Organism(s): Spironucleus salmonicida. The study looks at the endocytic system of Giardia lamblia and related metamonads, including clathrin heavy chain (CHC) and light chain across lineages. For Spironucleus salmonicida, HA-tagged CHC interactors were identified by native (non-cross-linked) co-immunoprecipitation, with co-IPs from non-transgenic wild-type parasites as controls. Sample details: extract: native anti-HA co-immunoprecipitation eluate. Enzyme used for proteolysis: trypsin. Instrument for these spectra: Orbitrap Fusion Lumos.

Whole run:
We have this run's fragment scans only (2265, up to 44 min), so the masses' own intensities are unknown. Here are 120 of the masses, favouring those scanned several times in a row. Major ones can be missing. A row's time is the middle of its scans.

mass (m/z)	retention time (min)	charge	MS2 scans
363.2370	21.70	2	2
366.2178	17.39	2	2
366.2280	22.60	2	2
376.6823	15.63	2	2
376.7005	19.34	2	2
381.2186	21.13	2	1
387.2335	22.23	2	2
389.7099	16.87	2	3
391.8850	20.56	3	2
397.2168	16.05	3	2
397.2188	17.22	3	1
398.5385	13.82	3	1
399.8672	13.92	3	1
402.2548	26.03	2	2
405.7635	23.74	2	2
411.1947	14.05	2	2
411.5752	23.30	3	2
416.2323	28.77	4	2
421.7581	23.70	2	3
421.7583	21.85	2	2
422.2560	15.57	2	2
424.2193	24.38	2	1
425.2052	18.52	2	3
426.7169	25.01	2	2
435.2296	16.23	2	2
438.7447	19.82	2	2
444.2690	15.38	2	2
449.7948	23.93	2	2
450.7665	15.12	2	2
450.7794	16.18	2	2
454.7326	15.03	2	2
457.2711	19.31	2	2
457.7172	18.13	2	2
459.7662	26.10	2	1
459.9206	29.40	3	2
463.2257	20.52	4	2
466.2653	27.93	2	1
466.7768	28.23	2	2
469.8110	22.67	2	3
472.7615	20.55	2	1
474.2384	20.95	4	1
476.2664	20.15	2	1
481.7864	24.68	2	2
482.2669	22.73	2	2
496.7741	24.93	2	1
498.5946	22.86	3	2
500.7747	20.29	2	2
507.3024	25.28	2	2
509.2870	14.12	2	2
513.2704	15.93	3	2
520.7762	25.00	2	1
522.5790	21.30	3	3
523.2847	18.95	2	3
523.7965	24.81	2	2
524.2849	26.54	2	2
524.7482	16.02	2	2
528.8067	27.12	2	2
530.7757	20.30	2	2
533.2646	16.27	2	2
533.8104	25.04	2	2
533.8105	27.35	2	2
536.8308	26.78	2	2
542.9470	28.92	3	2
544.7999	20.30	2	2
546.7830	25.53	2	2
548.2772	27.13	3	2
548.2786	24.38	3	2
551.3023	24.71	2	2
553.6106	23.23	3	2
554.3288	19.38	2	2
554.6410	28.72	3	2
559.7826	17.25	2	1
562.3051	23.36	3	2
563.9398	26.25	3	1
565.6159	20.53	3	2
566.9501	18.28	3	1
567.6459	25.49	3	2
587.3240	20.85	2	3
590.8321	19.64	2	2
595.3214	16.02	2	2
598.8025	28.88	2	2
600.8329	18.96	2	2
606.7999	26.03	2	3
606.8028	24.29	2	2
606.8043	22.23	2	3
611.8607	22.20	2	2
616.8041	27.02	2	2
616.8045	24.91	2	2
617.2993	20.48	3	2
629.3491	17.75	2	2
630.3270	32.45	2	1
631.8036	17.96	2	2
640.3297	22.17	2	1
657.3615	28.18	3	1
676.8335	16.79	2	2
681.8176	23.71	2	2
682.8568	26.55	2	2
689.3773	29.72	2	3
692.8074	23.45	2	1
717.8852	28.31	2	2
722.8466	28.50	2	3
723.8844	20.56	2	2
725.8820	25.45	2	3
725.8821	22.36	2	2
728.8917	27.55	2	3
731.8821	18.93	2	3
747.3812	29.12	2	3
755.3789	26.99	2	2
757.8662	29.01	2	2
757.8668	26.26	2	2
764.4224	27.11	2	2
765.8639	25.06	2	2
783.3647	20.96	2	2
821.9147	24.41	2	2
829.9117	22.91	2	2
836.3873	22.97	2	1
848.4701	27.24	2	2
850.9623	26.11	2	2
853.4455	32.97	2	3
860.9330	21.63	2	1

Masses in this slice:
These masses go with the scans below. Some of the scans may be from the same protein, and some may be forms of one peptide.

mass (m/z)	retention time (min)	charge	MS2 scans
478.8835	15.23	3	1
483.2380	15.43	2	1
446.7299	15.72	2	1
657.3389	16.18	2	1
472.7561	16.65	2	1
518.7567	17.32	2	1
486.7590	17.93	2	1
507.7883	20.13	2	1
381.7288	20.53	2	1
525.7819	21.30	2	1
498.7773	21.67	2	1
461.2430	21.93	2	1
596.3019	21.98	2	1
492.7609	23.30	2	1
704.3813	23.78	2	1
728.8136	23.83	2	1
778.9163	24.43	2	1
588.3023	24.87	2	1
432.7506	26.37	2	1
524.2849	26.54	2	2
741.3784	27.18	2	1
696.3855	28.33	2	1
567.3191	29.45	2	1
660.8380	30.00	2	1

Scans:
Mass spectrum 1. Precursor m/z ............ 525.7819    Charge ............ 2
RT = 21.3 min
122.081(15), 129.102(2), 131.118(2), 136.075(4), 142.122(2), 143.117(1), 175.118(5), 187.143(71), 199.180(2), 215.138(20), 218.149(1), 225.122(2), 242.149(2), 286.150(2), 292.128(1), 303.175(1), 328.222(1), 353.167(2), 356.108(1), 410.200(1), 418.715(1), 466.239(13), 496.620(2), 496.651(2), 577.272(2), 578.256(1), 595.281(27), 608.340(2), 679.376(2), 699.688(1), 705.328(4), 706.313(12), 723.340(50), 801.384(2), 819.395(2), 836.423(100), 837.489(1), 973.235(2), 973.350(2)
Interpreted peaks: {"836.423": "y6+", "187.143": "a2+", "723.340": "y5+", "595.281": "y4+", "215.138": "b2+", "466.239": "y3+", "706.313": "y5-NH3+", "175.118": "y1+", "705.328": "y5-H2O+", "136.075": "imm(Y)", "353.167": "y5-H2O++", "819.395": "y6-NH3+", "577.272": "y4-H2O+", "242.149": "int. LQ", "286.150": "y2-NH3+", "328.222": "b3+", "410.200": "y6-NH3++", "292.128": "int. YQ", "578.256": "y4-NH3+", "418.715": "y6++", "303.175": "y2+"}
Assignment: TILQEYQR (99%)
Protein: Uncharacterized protein (SS50377_28368, A0A9P8LJY3)

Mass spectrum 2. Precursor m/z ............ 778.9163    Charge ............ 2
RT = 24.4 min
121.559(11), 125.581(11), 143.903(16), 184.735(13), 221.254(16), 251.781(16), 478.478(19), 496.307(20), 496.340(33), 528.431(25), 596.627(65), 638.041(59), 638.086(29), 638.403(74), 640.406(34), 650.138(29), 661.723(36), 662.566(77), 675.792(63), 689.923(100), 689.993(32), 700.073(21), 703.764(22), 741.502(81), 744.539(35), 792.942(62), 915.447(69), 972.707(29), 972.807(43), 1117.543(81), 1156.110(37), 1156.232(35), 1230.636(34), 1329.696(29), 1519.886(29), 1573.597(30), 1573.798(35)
Interpreted peaks: {"1117.543": "y10+", "915.447": "y8+", "1230.636": "y11+", "1329.696": "y12+"}
Assignment: VQVLTTPENELSAR (90%)
Protein: DNA-directed RNA polymerase subunit beta (SS50377_15277, V6LM98)

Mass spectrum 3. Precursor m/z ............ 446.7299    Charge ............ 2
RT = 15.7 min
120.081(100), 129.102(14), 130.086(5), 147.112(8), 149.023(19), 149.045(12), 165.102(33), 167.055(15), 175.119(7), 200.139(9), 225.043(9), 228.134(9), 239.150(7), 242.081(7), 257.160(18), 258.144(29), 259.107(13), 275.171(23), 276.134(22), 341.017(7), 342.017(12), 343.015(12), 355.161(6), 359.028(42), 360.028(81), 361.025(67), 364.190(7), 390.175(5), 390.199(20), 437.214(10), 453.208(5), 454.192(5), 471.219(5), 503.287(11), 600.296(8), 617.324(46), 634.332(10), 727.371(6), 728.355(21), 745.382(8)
Interpreted peaks: {"120.081": "imm(F)", "617.324": "y5+", "258.144": "y2-NH3+", "275.171": "y2+", "276.134": "b2+", "728.355": "y6-NH3+", "390.199": "y3+", "257.160": "y2-H2O+", "129.102": "y1-H2O+", "259.107": "b2-NH3+", "228.134": "int. NI", "200.139": "int. NI-CO", "745.382": "y6+", "147.112": "y1+", "600.296": "y5-NH3+", "364.190": "y6-H2O++", "727.371": "y6-H2O+", "130.086": "y1-NH3+", "471.219": "int. QNID", "390.175": "b3+"}
Assignment: FQNIDQK (60%) or FQNLDQK (40%)
The I/L forms fit the peaks equally well.
Protein: Protein phosphatase 2A regulatory subunit (SS50377_16825, V6LIC3)

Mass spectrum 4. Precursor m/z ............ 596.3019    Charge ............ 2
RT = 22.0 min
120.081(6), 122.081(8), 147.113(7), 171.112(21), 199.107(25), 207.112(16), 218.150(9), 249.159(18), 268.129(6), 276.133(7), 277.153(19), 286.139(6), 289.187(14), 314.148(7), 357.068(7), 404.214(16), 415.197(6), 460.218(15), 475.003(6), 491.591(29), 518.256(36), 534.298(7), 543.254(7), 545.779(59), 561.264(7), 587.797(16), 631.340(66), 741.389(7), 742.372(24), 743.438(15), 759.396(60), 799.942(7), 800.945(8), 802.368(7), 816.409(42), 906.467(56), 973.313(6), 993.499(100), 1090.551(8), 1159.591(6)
Interpreted peaks: {"993.499": "y9+", "631.340": "y6+", "759.396": "y7+", "545.779": "y10++", "906.467": "y8+", "518.256": "y5+", "199.107": "b2+", "742.372": "y7-NH3+", "171.112": "a2+", "404.214": "y4+", "460.218": "int. PSFQ", "289.187": "y3+", "218.150": "y2+", "1090.551": "y10+", "561.264": "b5+", "741.389": "y7-H2O+", "147.113": "y1+", "543.254": "b5-H2O+", "276.133": "int. FQ", "268.129": "b3-H2O+", "286.139": "b3+", "120.081": "imm(F)", "415.197": "b4-H2O+"}
Assignment: TPSFQINDAAK (99%)
Protein: Uncharacterized protein (SS50377_27302, A0A9P8LMQ5)

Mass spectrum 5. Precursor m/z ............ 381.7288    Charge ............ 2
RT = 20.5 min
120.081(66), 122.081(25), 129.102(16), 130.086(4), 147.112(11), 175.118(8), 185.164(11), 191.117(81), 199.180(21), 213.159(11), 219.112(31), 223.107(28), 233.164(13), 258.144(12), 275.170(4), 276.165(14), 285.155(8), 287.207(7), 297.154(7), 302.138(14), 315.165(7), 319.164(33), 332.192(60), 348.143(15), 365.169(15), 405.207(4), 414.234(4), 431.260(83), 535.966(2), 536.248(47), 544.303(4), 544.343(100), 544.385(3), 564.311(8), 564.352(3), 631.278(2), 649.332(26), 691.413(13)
Interpreted peaks: {"544.343": "y5+", "431.260": "b4+", "191.117": "a2+", "120.081": "imm(F)", "332.192": "b3+", "219.112": "b2+", "129.102": "y1-H2O+", "691.413": "y6+", "258.144": "y2-NH3+", "213.159": "int. IV", "147.112": "y1+", "185.164": "int. IV-CO", "285.155": "int. VGQ", "315.165": "y3-NH3+", "275.170": "y2+", "130.086": "y1-NH3+", "414.234": "y4-NH3+"}
Assignment: AFIVGQK (99%)
Protein: Uncharacterized protein (SS50377_27302, A0A9P8LMQ5)

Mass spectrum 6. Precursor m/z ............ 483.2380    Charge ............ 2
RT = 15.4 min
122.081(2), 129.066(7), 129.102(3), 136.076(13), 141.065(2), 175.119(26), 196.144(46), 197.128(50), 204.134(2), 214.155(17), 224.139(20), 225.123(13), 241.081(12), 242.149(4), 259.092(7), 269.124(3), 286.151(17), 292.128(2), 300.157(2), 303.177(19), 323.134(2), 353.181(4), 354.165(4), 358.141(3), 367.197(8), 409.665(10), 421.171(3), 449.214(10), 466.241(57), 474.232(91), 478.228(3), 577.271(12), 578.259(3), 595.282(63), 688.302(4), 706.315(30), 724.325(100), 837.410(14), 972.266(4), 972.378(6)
Interpreted peaks: {"724.325": "y5+", "474.232": "prec-H2O++", "595.282": "y4+", "466.241": "y3+", "706.315": "y5-H2O+", "175.119": "y1+", "224.139": "b2-H2O+", "303.177": "y2+", "214.155": "a2+", "286.151": "y2-NH3+", "837.410": "y6+", "225.123": "b2-NH3+", "136.076": "imm(Y)", "241.081": "int. EE-H2O", "577.271": "y4-H2O+", "449.214": "y3-NH3+", "259.092": "int. EE", "354.165": "b3-NH3+", "353.181": "b3-H2O+", "242.149": "b2+", "421.171": "int. EYQ", "578.259": "y4-NH3+", "292.128": "int. YQ"}
Assignment: QLEEYQR (99%)
Protein: Uncharacterized protein (SS50377_25532, A0A9P8RYD1)

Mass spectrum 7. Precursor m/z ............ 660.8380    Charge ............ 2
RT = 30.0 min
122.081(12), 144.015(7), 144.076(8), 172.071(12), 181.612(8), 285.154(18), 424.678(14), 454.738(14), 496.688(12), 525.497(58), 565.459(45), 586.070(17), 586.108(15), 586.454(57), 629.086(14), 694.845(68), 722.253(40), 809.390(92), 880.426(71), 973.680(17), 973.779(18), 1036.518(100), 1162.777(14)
Interpreted peaks: {"1036.518": "y9+", "809.390": "y6+", "880.426": "y7+", "285.154": "b3+", "172.071": "b2+", "144.076": "a2+"}
Assignment: NGLGVAPFQFDR (90%)
Protein: Uncharacterized protein (SS50377_27302, A0A9P8LMQ5)

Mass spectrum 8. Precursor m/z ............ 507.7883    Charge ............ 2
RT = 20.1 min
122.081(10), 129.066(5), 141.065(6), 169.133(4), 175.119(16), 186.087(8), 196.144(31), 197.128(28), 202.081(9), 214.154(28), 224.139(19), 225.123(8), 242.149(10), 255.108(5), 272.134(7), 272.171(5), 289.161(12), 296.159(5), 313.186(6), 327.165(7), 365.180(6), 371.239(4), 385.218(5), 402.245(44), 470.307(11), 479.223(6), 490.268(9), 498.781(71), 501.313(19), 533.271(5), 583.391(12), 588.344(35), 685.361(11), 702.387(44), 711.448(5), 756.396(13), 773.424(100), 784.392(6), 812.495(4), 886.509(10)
Interpreted peaks: {"773.424": "y7+", "498.781": "prec-H2O++", "402.245": "y3+", "702.387": "y6+", "588.344": "y5+", "214.154": "a2+", "224.139": "b2-H2O+", "501.313": "y4+", "175.119": "y1+", "756.396": "y7-NH3+", "289.161": "y2+", "685.361": "y6-NH3+", "242.149": "b2+", "886.509": "y8+", "202.081": "int. NS", "186.087": "int. AN", "225.123": "b2-NH3+", "272.134": "y2-NH3+", "313.186": "b3+", "296.159": "b3-NH3+", "385.218": "y3-NH3+"}
Assignment: QLANSVLNR (99%)
Protein: Uncharacterized protein (SS50377_27302, A0A9P8LMQ5)

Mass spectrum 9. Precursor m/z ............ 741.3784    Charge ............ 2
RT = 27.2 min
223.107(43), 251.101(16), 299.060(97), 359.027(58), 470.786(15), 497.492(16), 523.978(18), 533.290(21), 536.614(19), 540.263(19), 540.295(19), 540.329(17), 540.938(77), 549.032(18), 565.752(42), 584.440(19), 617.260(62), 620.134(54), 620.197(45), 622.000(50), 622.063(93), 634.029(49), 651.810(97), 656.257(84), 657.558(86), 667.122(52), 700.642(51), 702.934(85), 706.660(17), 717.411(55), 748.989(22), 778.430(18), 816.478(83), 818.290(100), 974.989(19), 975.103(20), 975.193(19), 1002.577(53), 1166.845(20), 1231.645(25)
Interpreted peaks: {"816.478": "y8+", "717.411": "y7+", "1002.577": "y10+", "223.107": "a2+", "1231.645": "y12+", "533.290": "y5+", "251.101": "b2+"}
Assignment: SYNDSVVAIADTVK (90%)
Protein: Uncharacterized protein (SS50377_28368, A0A9P8LJY3)

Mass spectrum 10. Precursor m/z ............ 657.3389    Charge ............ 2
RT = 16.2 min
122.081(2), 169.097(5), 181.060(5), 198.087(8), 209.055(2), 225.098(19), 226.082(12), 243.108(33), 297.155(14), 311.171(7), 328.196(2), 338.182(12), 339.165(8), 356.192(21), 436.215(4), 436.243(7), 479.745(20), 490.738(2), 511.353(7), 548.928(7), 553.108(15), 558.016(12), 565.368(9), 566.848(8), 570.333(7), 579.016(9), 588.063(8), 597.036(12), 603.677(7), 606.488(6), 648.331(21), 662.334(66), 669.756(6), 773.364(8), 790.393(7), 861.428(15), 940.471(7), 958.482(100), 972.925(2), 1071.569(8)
Interpreted peaks: {"958.482": "y9+", "662.334": "y6+", "243.108": "b2+", "648.331": "prec-H2O++", "356.192": "b3+", "479.745": "y9++", "225.098": "b2-H2O+", "861.428": "y8+", "297.155": "int. PAQ", "338.182": "b3-H2O+", "226.082": "b2-NH3+", "773.364": "y7-NH3+", "1071.569": "y10+", "339.165": "b3-NH3+", "940.471": "y9-H2O+", "436.243": "y4+", "790.393": "y7+", "169.097": "int. PA", "436.215": "b4-NH3+", "328.196": "a3+"}
Assignment: QNLPAQPESTTK (99%)
Protein: Uncharacterized protein (SS50377_28368, A0A9P8LJY3)

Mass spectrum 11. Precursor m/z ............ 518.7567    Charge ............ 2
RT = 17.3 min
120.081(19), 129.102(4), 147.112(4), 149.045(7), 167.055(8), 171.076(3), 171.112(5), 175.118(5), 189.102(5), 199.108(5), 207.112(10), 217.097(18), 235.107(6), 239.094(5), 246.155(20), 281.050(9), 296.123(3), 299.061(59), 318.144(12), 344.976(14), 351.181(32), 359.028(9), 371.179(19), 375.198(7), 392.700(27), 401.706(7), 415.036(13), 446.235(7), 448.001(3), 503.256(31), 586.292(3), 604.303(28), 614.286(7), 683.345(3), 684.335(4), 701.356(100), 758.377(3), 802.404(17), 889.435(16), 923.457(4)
Interpreted peaks: {"701.356": "y7+", "351.181": "y7++", "503.256": "y5+", "604.303": "y6+", "392.700": "y8-H2O++", "246.155": "y2+", "120.081": "imm(F)", "217.097": "b2-H2O+", "802.404": "y8+", "889.435": "y9+", "318.144": "b3-H2O+", "207.112": "a2+", "375.198": "y3+", "446.235": "y4+", "401.706": "y8++", "235.107": "b2+", "175.118": "y1+", "199.108": "int. TP", "171.112": "int. TP-CO", "684.335": "y7-NH3+", "683.345": "y7-H2O+", "586.292": "y6-H2O+"}
Assignment: FSTPTGAEAR (99%)
Protein: Uncharacterized protein (SS50377_27302, A0A9P8LMQ5)

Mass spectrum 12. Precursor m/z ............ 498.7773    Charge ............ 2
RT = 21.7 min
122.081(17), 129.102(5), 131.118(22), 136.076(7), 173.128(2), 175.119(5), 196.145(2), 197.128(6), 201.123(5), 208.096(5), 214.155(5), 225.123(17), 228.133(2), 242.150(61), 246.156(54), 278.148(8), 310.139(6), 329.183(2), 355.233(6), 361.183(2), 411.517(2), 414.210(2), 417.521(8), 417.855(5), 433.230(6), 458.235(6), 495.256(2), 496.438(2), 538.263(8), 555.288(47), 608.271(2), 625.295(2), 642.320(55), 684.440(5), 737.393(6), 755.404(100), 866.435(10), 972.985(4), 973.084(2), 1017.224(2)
Interpreted peaks: {"755.404": "y7+", "242.150": "b2+", "642.320": "y6+", "246.156": "y2+", "555.288": "y5+", "225.123": "b2-NH3+", "866.435": "y8-NH3+", "538.263": "y5-NH3+", "278.148": "y5++", "433.230": "y8-H2O++", "458.235": "y4+", "737.393": "y7-H2O+", "310.139": "int. PPD", "355.233": "b3+", "214.155": "a2+", "201.123": "int. LS", "175.119": "y1+", "173.128": "int. LS-CO", "625.295": "y6-NH3+", "329.183": "int. QLS", "361.183": "y3+"}
Assignment: LQLSPPDAR (99%)
Protein: Uncharacterized protein (SS50377_27302, A0A9P8LMQ5)

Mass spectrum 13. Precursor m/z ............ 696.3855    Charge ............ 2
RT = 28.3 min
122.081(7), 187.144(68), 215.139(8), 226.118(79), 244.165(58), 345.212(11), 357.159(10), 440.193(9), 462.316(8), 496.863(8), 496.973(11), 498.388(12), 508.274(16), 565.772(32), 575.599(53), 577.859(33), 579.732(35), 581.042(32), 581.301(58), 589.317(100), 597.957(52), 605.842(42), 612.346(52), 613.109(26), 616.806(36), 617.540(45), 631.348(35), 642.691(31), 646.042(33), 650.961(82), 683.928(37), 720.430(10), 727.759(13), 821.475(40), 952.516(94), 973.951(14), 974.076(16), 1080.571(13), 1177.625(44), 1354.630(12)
Interpreted peaks: {"589.317": "y10++", "952.516": "y8+", "187.144": "a2+", "244.165": "y2+", "1177.625": "y10+", "821.475": "y7+", "508.274": "y4+", "1080.571": "y9+", "345.212": "y3+", "357.159": "int. PQM", "720.430": "y6+", "215.139": "b2+"}
Assignment: TLPQMTVIYTPK (99%)
Protein: Uncharacterized protein (SS50377_28368, A0A9P8LJY3)

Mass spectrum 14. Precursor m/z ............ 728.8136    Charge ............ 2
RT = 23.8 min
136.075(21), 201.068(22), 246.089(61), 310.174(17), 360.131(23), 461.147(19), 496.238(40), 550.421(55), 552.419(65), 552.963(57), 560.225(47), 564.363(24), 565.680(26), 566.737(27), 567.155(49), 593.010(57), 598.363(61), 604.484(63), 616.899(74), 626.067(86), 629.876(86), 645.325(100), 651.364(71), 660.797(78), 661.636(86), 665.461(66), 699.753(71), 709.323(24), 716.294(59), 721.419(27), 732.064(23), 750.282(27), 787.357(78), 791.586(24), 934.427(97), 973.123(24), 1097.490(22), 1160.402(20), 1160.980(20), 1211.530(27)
Interpreted peaks: {"934.427": "y7+", "787.357": "y6+", "246.089": "b2+", "496.238": "y4+", "1211.530": "y9+", "360.131": "b3+", "1097.490": "y8+", "136.075": "imm(Y)", "310.174": "y2+"}
Assignment: MNNYFYQGEYK (99%)
Protein: Uncharacterized protein (SS50377_27302, A0A9P8LMQ5)

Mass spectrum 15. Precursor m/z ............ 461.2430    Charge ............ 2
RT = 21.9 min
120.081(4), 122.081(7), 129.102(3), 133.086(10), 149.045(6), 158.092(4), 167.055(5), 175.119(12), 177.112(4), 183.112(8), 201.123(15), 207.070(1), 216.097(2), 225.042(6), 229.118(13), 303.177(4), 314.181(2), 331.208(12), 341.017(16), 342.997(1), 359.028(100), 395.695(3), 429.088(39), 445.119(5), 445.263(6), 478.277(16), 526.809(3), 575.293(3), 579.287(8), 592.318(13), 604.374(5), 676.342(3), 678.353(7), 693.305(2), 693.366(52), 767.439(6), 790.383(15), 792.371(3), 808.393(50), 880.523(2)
Interpreted peaks: {"693.366": "y6+", "808.393": "y7+", "478.277": "y4+", "790.383": "y7-H2O+", "201.123": "a2+", "592.318": "y5+", "229.118": "b2+", "331.208": "y3+", "175.119": "y1+", "120.081": "imm(F)", "158.092": "y1-NH3+", "395.695": "y7-H2O++", "575.293": "y5-NH3+", "676.342": "y6-NH3+", "216.097": "int. TN", "314.181": "y3-NH3+"}
Assignment: IDTNFGVR (99%)
Protein: Uncharacterized protein (SS50377_27302, A0A9P8LMQ5)

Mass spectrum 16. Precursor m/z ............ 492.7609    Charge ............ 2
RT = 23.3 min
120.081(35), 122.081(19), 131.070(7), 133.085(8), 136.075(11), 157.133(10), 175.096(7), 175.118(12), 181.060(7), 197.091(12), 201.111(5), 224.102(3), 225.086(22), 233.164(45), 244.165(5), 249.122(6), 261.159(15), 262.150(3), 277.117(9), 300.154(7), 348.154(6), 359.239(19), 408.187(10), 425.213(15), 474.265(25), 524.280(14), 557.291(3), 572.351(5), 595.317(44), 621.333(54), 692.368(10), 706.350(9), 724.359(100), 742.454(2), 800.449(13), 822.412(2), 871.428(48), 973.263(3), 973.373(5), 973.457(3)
Interpreted peaks: {"724.359": "y6+", "871.428": "y7+", "233.164": "a2+", "595.317": "y5+", "120.081": "imm(F)", "261.159": "b2+", "425.213": "y3+", "524.280": "y4+", "175.118": "y1+", "136.075": "imm(Y)", "408.187": "y3-NH3+", "706.350": "y6-H2O+", "277.117": "int. FE", "300.154": "int. EAV", "348.154": "int. FEA", "249.122": "int. FE-CO", "262.150": "y2+"}
Assignment: IFEAVYSR (99%)
Protein: Uncharacterized protein (SS50377_27302, A0A9P8LMQ5)

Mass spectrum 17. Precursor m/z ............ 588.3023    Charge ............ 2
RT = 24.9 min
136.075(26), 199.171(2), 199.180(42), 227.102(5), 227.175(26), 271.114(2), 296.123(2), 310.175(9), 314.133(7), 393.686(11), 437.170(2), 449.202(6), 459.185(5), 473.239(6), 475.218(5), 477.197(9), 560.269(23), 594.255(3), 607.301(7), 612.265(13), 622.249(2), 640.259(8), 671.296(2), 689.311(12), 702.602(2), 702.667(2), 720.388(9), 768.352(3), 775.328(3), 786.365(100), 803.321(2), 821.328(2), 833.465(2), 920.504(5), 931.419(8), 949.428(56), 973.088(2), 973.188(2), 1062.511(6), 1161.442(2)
Interpreted peaks: {"786.365": "y6+", "949.428": "y7+", "199.180": "a2+", "136.075": "imm(Y)", "227.175": "b2+", "560.269": "y4+", "689.311": "y5+", "393.686": "y6++", "310.175": "y2+", "477.197": "int. YPES", "640.259": "int. PESYY", "931.419": "y7-H2O+", "314.133": "int. PES", "1062.511": "y8+", "473.239": "y3+", "475.218": "y7++", "227.102": "int. PE", "768.352": "y6-H2O+", "296.123": "int. PES-H2O", "671.296": "y5-H2O+"}
Assignment: LLYPESYYK (99%)
Protein: Uncharacterized protein (SS50377_27302, A0A9P8LMQ5)

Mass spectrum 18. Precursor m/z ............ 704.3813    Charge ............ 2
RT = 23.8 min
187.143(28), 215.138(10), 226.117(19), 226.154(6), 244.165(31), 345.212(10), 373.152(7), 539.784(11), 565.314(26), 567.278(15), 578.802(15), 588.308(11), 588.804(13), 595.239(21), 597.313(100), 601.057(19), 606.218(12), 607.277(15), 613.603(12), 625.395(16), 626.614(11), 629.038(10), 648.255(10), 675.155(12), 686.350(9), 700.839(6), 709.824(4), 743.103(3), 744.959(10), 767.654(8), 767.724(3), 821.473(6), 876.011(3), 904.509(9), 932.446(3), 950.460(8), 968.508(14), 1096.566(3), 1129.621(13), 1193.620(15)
Against scan 13, this peptide measures about 15.99 Da heavier. The peaks in common include that scan's b2+, y2+, y3+ and y7+. Shifted by that mass, divided by the ion's charge: scan 13's y8+ to 968.508, y9+ to 1096.566, y10+ to 1193.620, y10++ to 597.313.
Interpreted peaks: {"597.313": "y10++", "244.165": "y2+", "187.143": "a2+", "565.314": "y10-CH4SO++", "226.117": "int. PQ", "1193.620": "y10+", "968.508": "y8+", "588.804": "y10-NH3++", "1129.621": "y10-CH4SO+", "539.784": "y9-H2O++", "588.308": "y10-H2O++", "215.138": "b2+", "345.212": "y3+", "904.509": "y8-CH4SO+", "686.350": "int. PQM(ox)TVI", "373.152": "int. PQM(ox)", "226.154": "y2-H2O+", "821.473": "y7+", "1096.566": "y9+"}
Assignment: TLPQM(ox)TVIYTPK (99%)
Protein: Uncharacterized protein (SS50377_28368, A0A9P8LJY3)

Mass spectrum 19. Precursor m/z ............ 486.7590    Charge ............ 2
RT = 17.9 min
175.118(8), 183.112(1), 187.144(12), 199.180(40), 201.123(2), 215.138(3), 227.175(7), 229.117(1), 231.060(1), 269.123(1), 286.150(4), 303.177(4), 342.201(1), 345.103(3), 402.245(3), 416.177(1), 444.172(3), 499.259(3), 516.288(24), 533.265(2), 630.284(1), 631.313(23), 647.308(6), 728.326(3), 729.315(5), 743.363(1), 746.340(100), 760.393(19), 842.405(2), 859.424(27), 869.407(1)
Interpreted peaks: {"746.340": "y6+", "199.180": "a2+", "859.424": "y7+", "516.288": "y4+", "631.313": "y5+", "175.118": "y1+", "227.175": "b2+", "729.315": "y6-NH3+", "286.150": "y2-NH3+", "303.177": "y2+", "345.103": "int. DDN", "402.245": "y3+", "728.326": "y6-H2O+", "444.172": "int. DDNV", "499.259": "y4-NH3+", "201.123": "int. LD-CO", "842.405": "y7-NH3+", "342.201": "b3+", "229.117": "int. LD", "231.060": "int. DD"}
Assignment: LLDDNVQR (99%)
Protein: Uncharacterized protein (SS50377_27302, A0A9P8LMQ5)

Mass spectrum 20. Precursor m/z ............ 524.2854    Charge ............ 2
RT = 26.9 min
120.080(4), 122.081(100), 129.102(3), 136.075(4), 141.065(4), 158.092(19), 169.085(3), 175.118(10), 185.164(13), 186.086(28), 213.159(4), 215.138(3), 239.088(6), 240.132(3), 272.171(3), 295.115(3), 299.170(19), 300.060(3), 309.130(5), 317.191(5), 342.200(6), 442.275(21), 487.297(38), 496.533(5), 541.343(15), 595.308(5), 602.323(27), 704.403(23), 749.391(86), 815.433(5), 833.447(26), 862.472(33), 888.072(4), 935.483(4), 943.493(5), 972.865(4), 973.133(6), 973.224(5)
Interpreted peaks: {"749.391": "y7+", "487.297": "y5+", "862.472": "y8+", "186.086": "b2+", "602.323": "y6+", "158.092": "a2+", "299.170": "b3+", "175.118": "y1+", "317.191": "y3+", "120.080": "imm(F)"}
Assignment: NAIFDGLAAR (90%)
Protein: Threonine dehydratase (SS50377_22955, A0A9P8LW34)

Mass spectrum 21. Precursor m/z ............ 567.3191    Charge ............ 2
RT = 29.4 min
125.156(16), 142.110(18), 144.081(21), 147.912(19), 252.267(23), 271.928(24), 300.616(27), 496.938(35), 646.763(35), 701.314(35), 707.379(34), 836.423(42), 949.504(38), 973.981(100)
Interpreted peaks: {"836.423": "y7+", "949.504": "y8+", "707.379": "y6+"}
Assignment: ALLESFGLQR (90%)
Protein: Uncharacterized protein (SS50377_27302, A0A9P8LMQ5)

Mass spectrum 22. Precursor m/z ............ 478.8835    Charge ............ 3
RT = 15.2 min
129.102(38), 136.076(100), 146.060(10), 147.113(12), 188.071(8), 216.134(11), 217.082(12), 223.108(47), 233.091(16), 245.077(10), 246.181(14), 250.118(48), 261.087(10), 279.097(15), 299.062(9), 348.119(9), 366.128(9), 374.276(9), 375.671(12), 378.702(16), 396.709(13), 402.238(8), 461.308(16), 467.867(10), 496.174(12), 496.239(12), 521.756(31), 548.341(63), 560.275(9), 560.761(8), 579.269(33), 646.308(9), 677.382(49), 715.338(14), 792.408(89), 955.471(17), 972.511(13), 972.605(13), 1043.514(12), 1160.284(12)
Interpreted peaks: {"136.076": "imm(Y)", "792.408": "y7+", "548.341": "y5+", "677.382": "y6+", "250.118": "a2+", "129.102": "y1-H2O+", "579.269": "y10++", "521.756": "y9++", "955.471": "y8+", "461.308": "y4+", "279.097": "int. YD", "246.181": "y2+", "396.709": "y7++", "147.113": "y1+", "217.082": "int. ES", "216.134": "int. SK", "261.087": "b2-NH3+", "245.077": "int. DE", "374.276": "y3+", "366.128": "int. YDS", "348.119": "int. YDS-H2O"}
Assignment: NYDSYDESSKVK (99%)
Protein: Uncharacterized protein (SS50377_28368, A0A9P8LJY3)

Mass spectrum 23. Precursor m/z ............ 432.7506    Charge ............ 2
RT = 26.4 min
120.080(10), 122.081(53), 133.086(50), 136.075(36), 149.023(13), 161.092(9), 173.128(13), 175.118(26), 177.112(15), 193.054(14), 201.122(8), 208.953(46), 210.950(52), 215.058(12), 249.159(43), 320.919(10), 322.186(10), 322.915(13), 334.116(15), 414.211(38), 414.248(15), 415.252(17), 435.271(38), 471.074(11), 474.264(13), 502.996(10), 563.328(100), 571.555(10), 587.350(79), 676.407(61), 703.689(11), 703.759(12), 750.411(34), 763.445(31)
Interpreted peaks: {"563.328": "y4+", "676.407": "y5+", "435.271": "y3+", "763.445": "y6+", "175.118": "y1+", "322.186": "y2+", "120.080": "imm(F)", "161.092": "a2+"}
Assignment: TSIQLFR (99%)
Protein: DNA-directed RNA polymerase subunit (SS50377_14760, V6LKV8)

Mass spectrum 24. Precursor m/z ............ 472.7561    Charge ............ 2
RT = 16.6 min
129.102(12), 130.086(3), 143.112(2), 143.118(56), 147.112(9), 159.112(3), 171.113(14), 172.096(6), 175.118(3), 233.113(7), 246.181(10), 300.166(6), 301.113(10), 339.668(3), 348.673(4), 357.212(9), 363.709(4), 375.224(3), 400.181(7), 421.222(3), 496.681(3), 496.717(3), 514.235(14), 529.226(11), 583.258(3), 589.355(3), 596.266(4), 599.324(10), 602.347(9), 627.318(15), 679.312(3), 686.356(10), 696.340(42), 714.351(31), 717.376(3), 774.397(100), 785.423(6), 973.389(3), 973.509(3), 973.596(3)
Interpreted peaks: {"774.397": "y7+", "143.118": "a2+", "171.113": "b2+", "129.102": "y1-H2O+", "301.113": "int. GDQ", "246.181": "y2+", "357.212": "y3-H2O+", "602.347": "y5+", "147.112": "y1+", "400.181": "int. VGDQ", "717.376": "y6+", "130.086": "y1-NH3+", "375.224": "y3+"}
Assignment: AVGDQVEVK (95%)
Protein: Uncharacterized protein (SS50377_27302, A0A9P8LMQ5)

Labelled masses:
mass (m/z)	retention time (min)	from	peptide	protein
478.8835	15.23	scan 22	NYDSYDESSKVK	Uncharacterized protein (A0A9P8LJY3)
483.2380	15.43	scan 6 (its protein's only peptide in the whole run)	QLEEYQR	Uncharacterized protein (A0A9P8RYD1) (rests on one peptide)
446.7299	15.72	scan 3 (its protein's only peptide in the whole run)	FQNIDQK (I or L uncertain)	Protein phosphatase 2A regulatory subunit (V6LIC3) (rests on one peptide)
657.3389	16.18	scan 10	QNLPAQPESTTK	Uncharacterized protein (A0A9P8LJY3)
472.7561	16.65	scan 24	AVGDQVEVK	Uncharacterized protein (A0A9P8LMQ5)
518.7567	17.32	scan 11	FSTPTGAEAR	Uncharacterized protein (A0A9P8LMQ5)
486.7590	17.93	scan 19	LLDDNVQR	Uncharacterized protein (A0A9P8LMQ5)
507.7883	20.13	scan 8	QLANSVLNR	Uncharacterized protein (A0A9P8LMQ5)
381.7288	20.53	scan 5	AFIVGQK	Uncharacterized protein (A0A9P8LMQ5)
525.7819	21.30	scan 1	TILQEYQR	Uncharacterized protein (A0A9P8LJY3)
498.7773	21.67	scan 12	LQLSPPDAR	Uncharacterized protein (A0A9P8LMQ5)
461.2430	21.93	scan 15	IDTNFGVR	Uncharacterized protein (A0A9P8LMQ5)
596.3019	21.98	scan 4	TPSFQINDAAK	Uncharacterized protein (A0A9P8LMQ5)
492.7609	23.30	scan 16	IFEAVYSR	Uncharacterized protein (A0A9P8LMQ5)
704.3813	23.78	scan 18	TLPQM(ox)TVIYTPK	Uncharacterized protein (A0A9P8LJY3)
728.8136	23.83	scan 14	MNNYFYQGEYK	Uncharacterized protein (A0A9P8LMQ5)
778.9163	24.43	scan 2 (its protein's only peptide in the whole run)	VQVLTTPENELSAR	DNA-directed RNA polymerase subunit beta (V6LM98) (rests on one peptide)
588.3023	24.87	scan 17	LLYPESYYK	Uncharacterized protein (A0A9P8LMQ5)
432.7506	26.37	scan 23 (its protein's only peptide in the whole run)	TSIQLFR	DNA-directed RNA polymerase subunit (V6LKV8) (rests on one peptide)
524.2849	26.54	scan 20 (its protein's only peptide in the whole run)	NAIFDGLAAR	Threonine dehydratase (A0A9P8LW34) (rests on one peptide)
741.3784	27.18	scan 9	SYNDSVVAIADTVK	Uncharacterized protein (A0A9P8LJY3)
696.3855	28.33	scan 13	TLPQMTVIYTPK	Uncharacterized protein (A0A9P8LJY3)
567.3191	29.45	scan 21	ALLESFGLQR	Uncharacterized protein (A0A9P8LMQ5)
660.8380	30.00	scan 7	NGLGVAPFQFDR	Uncharacterized protein (A0A9P8LMQ5)

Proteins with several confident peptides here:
- Scans 1, 9, 10, 13, 18 and 22: 5 peptides of Uncharacterized protein (SS50377_28368, A0A9P8LJY3). These scans cover residues 779-790, 864-877, 1155-1166, 1196-1203 and 1540-1551 of its 1748 residues.
- Scans 4, 5, 7, 8, 11, 12, 14, 15, 16, 17, 19, 21 and 24: 13 peptides of Uncharacterized protein (SS50377_27302, A0A9P8LMQ5). These scans cover residues 45-54, 137-153, 369-377, 576-583, 883-891, 936-945, 1017-1027, 1145-1153, 1206-1213, 1359-1369, 1476-1482 and 1980-1991 of its 2020 residues.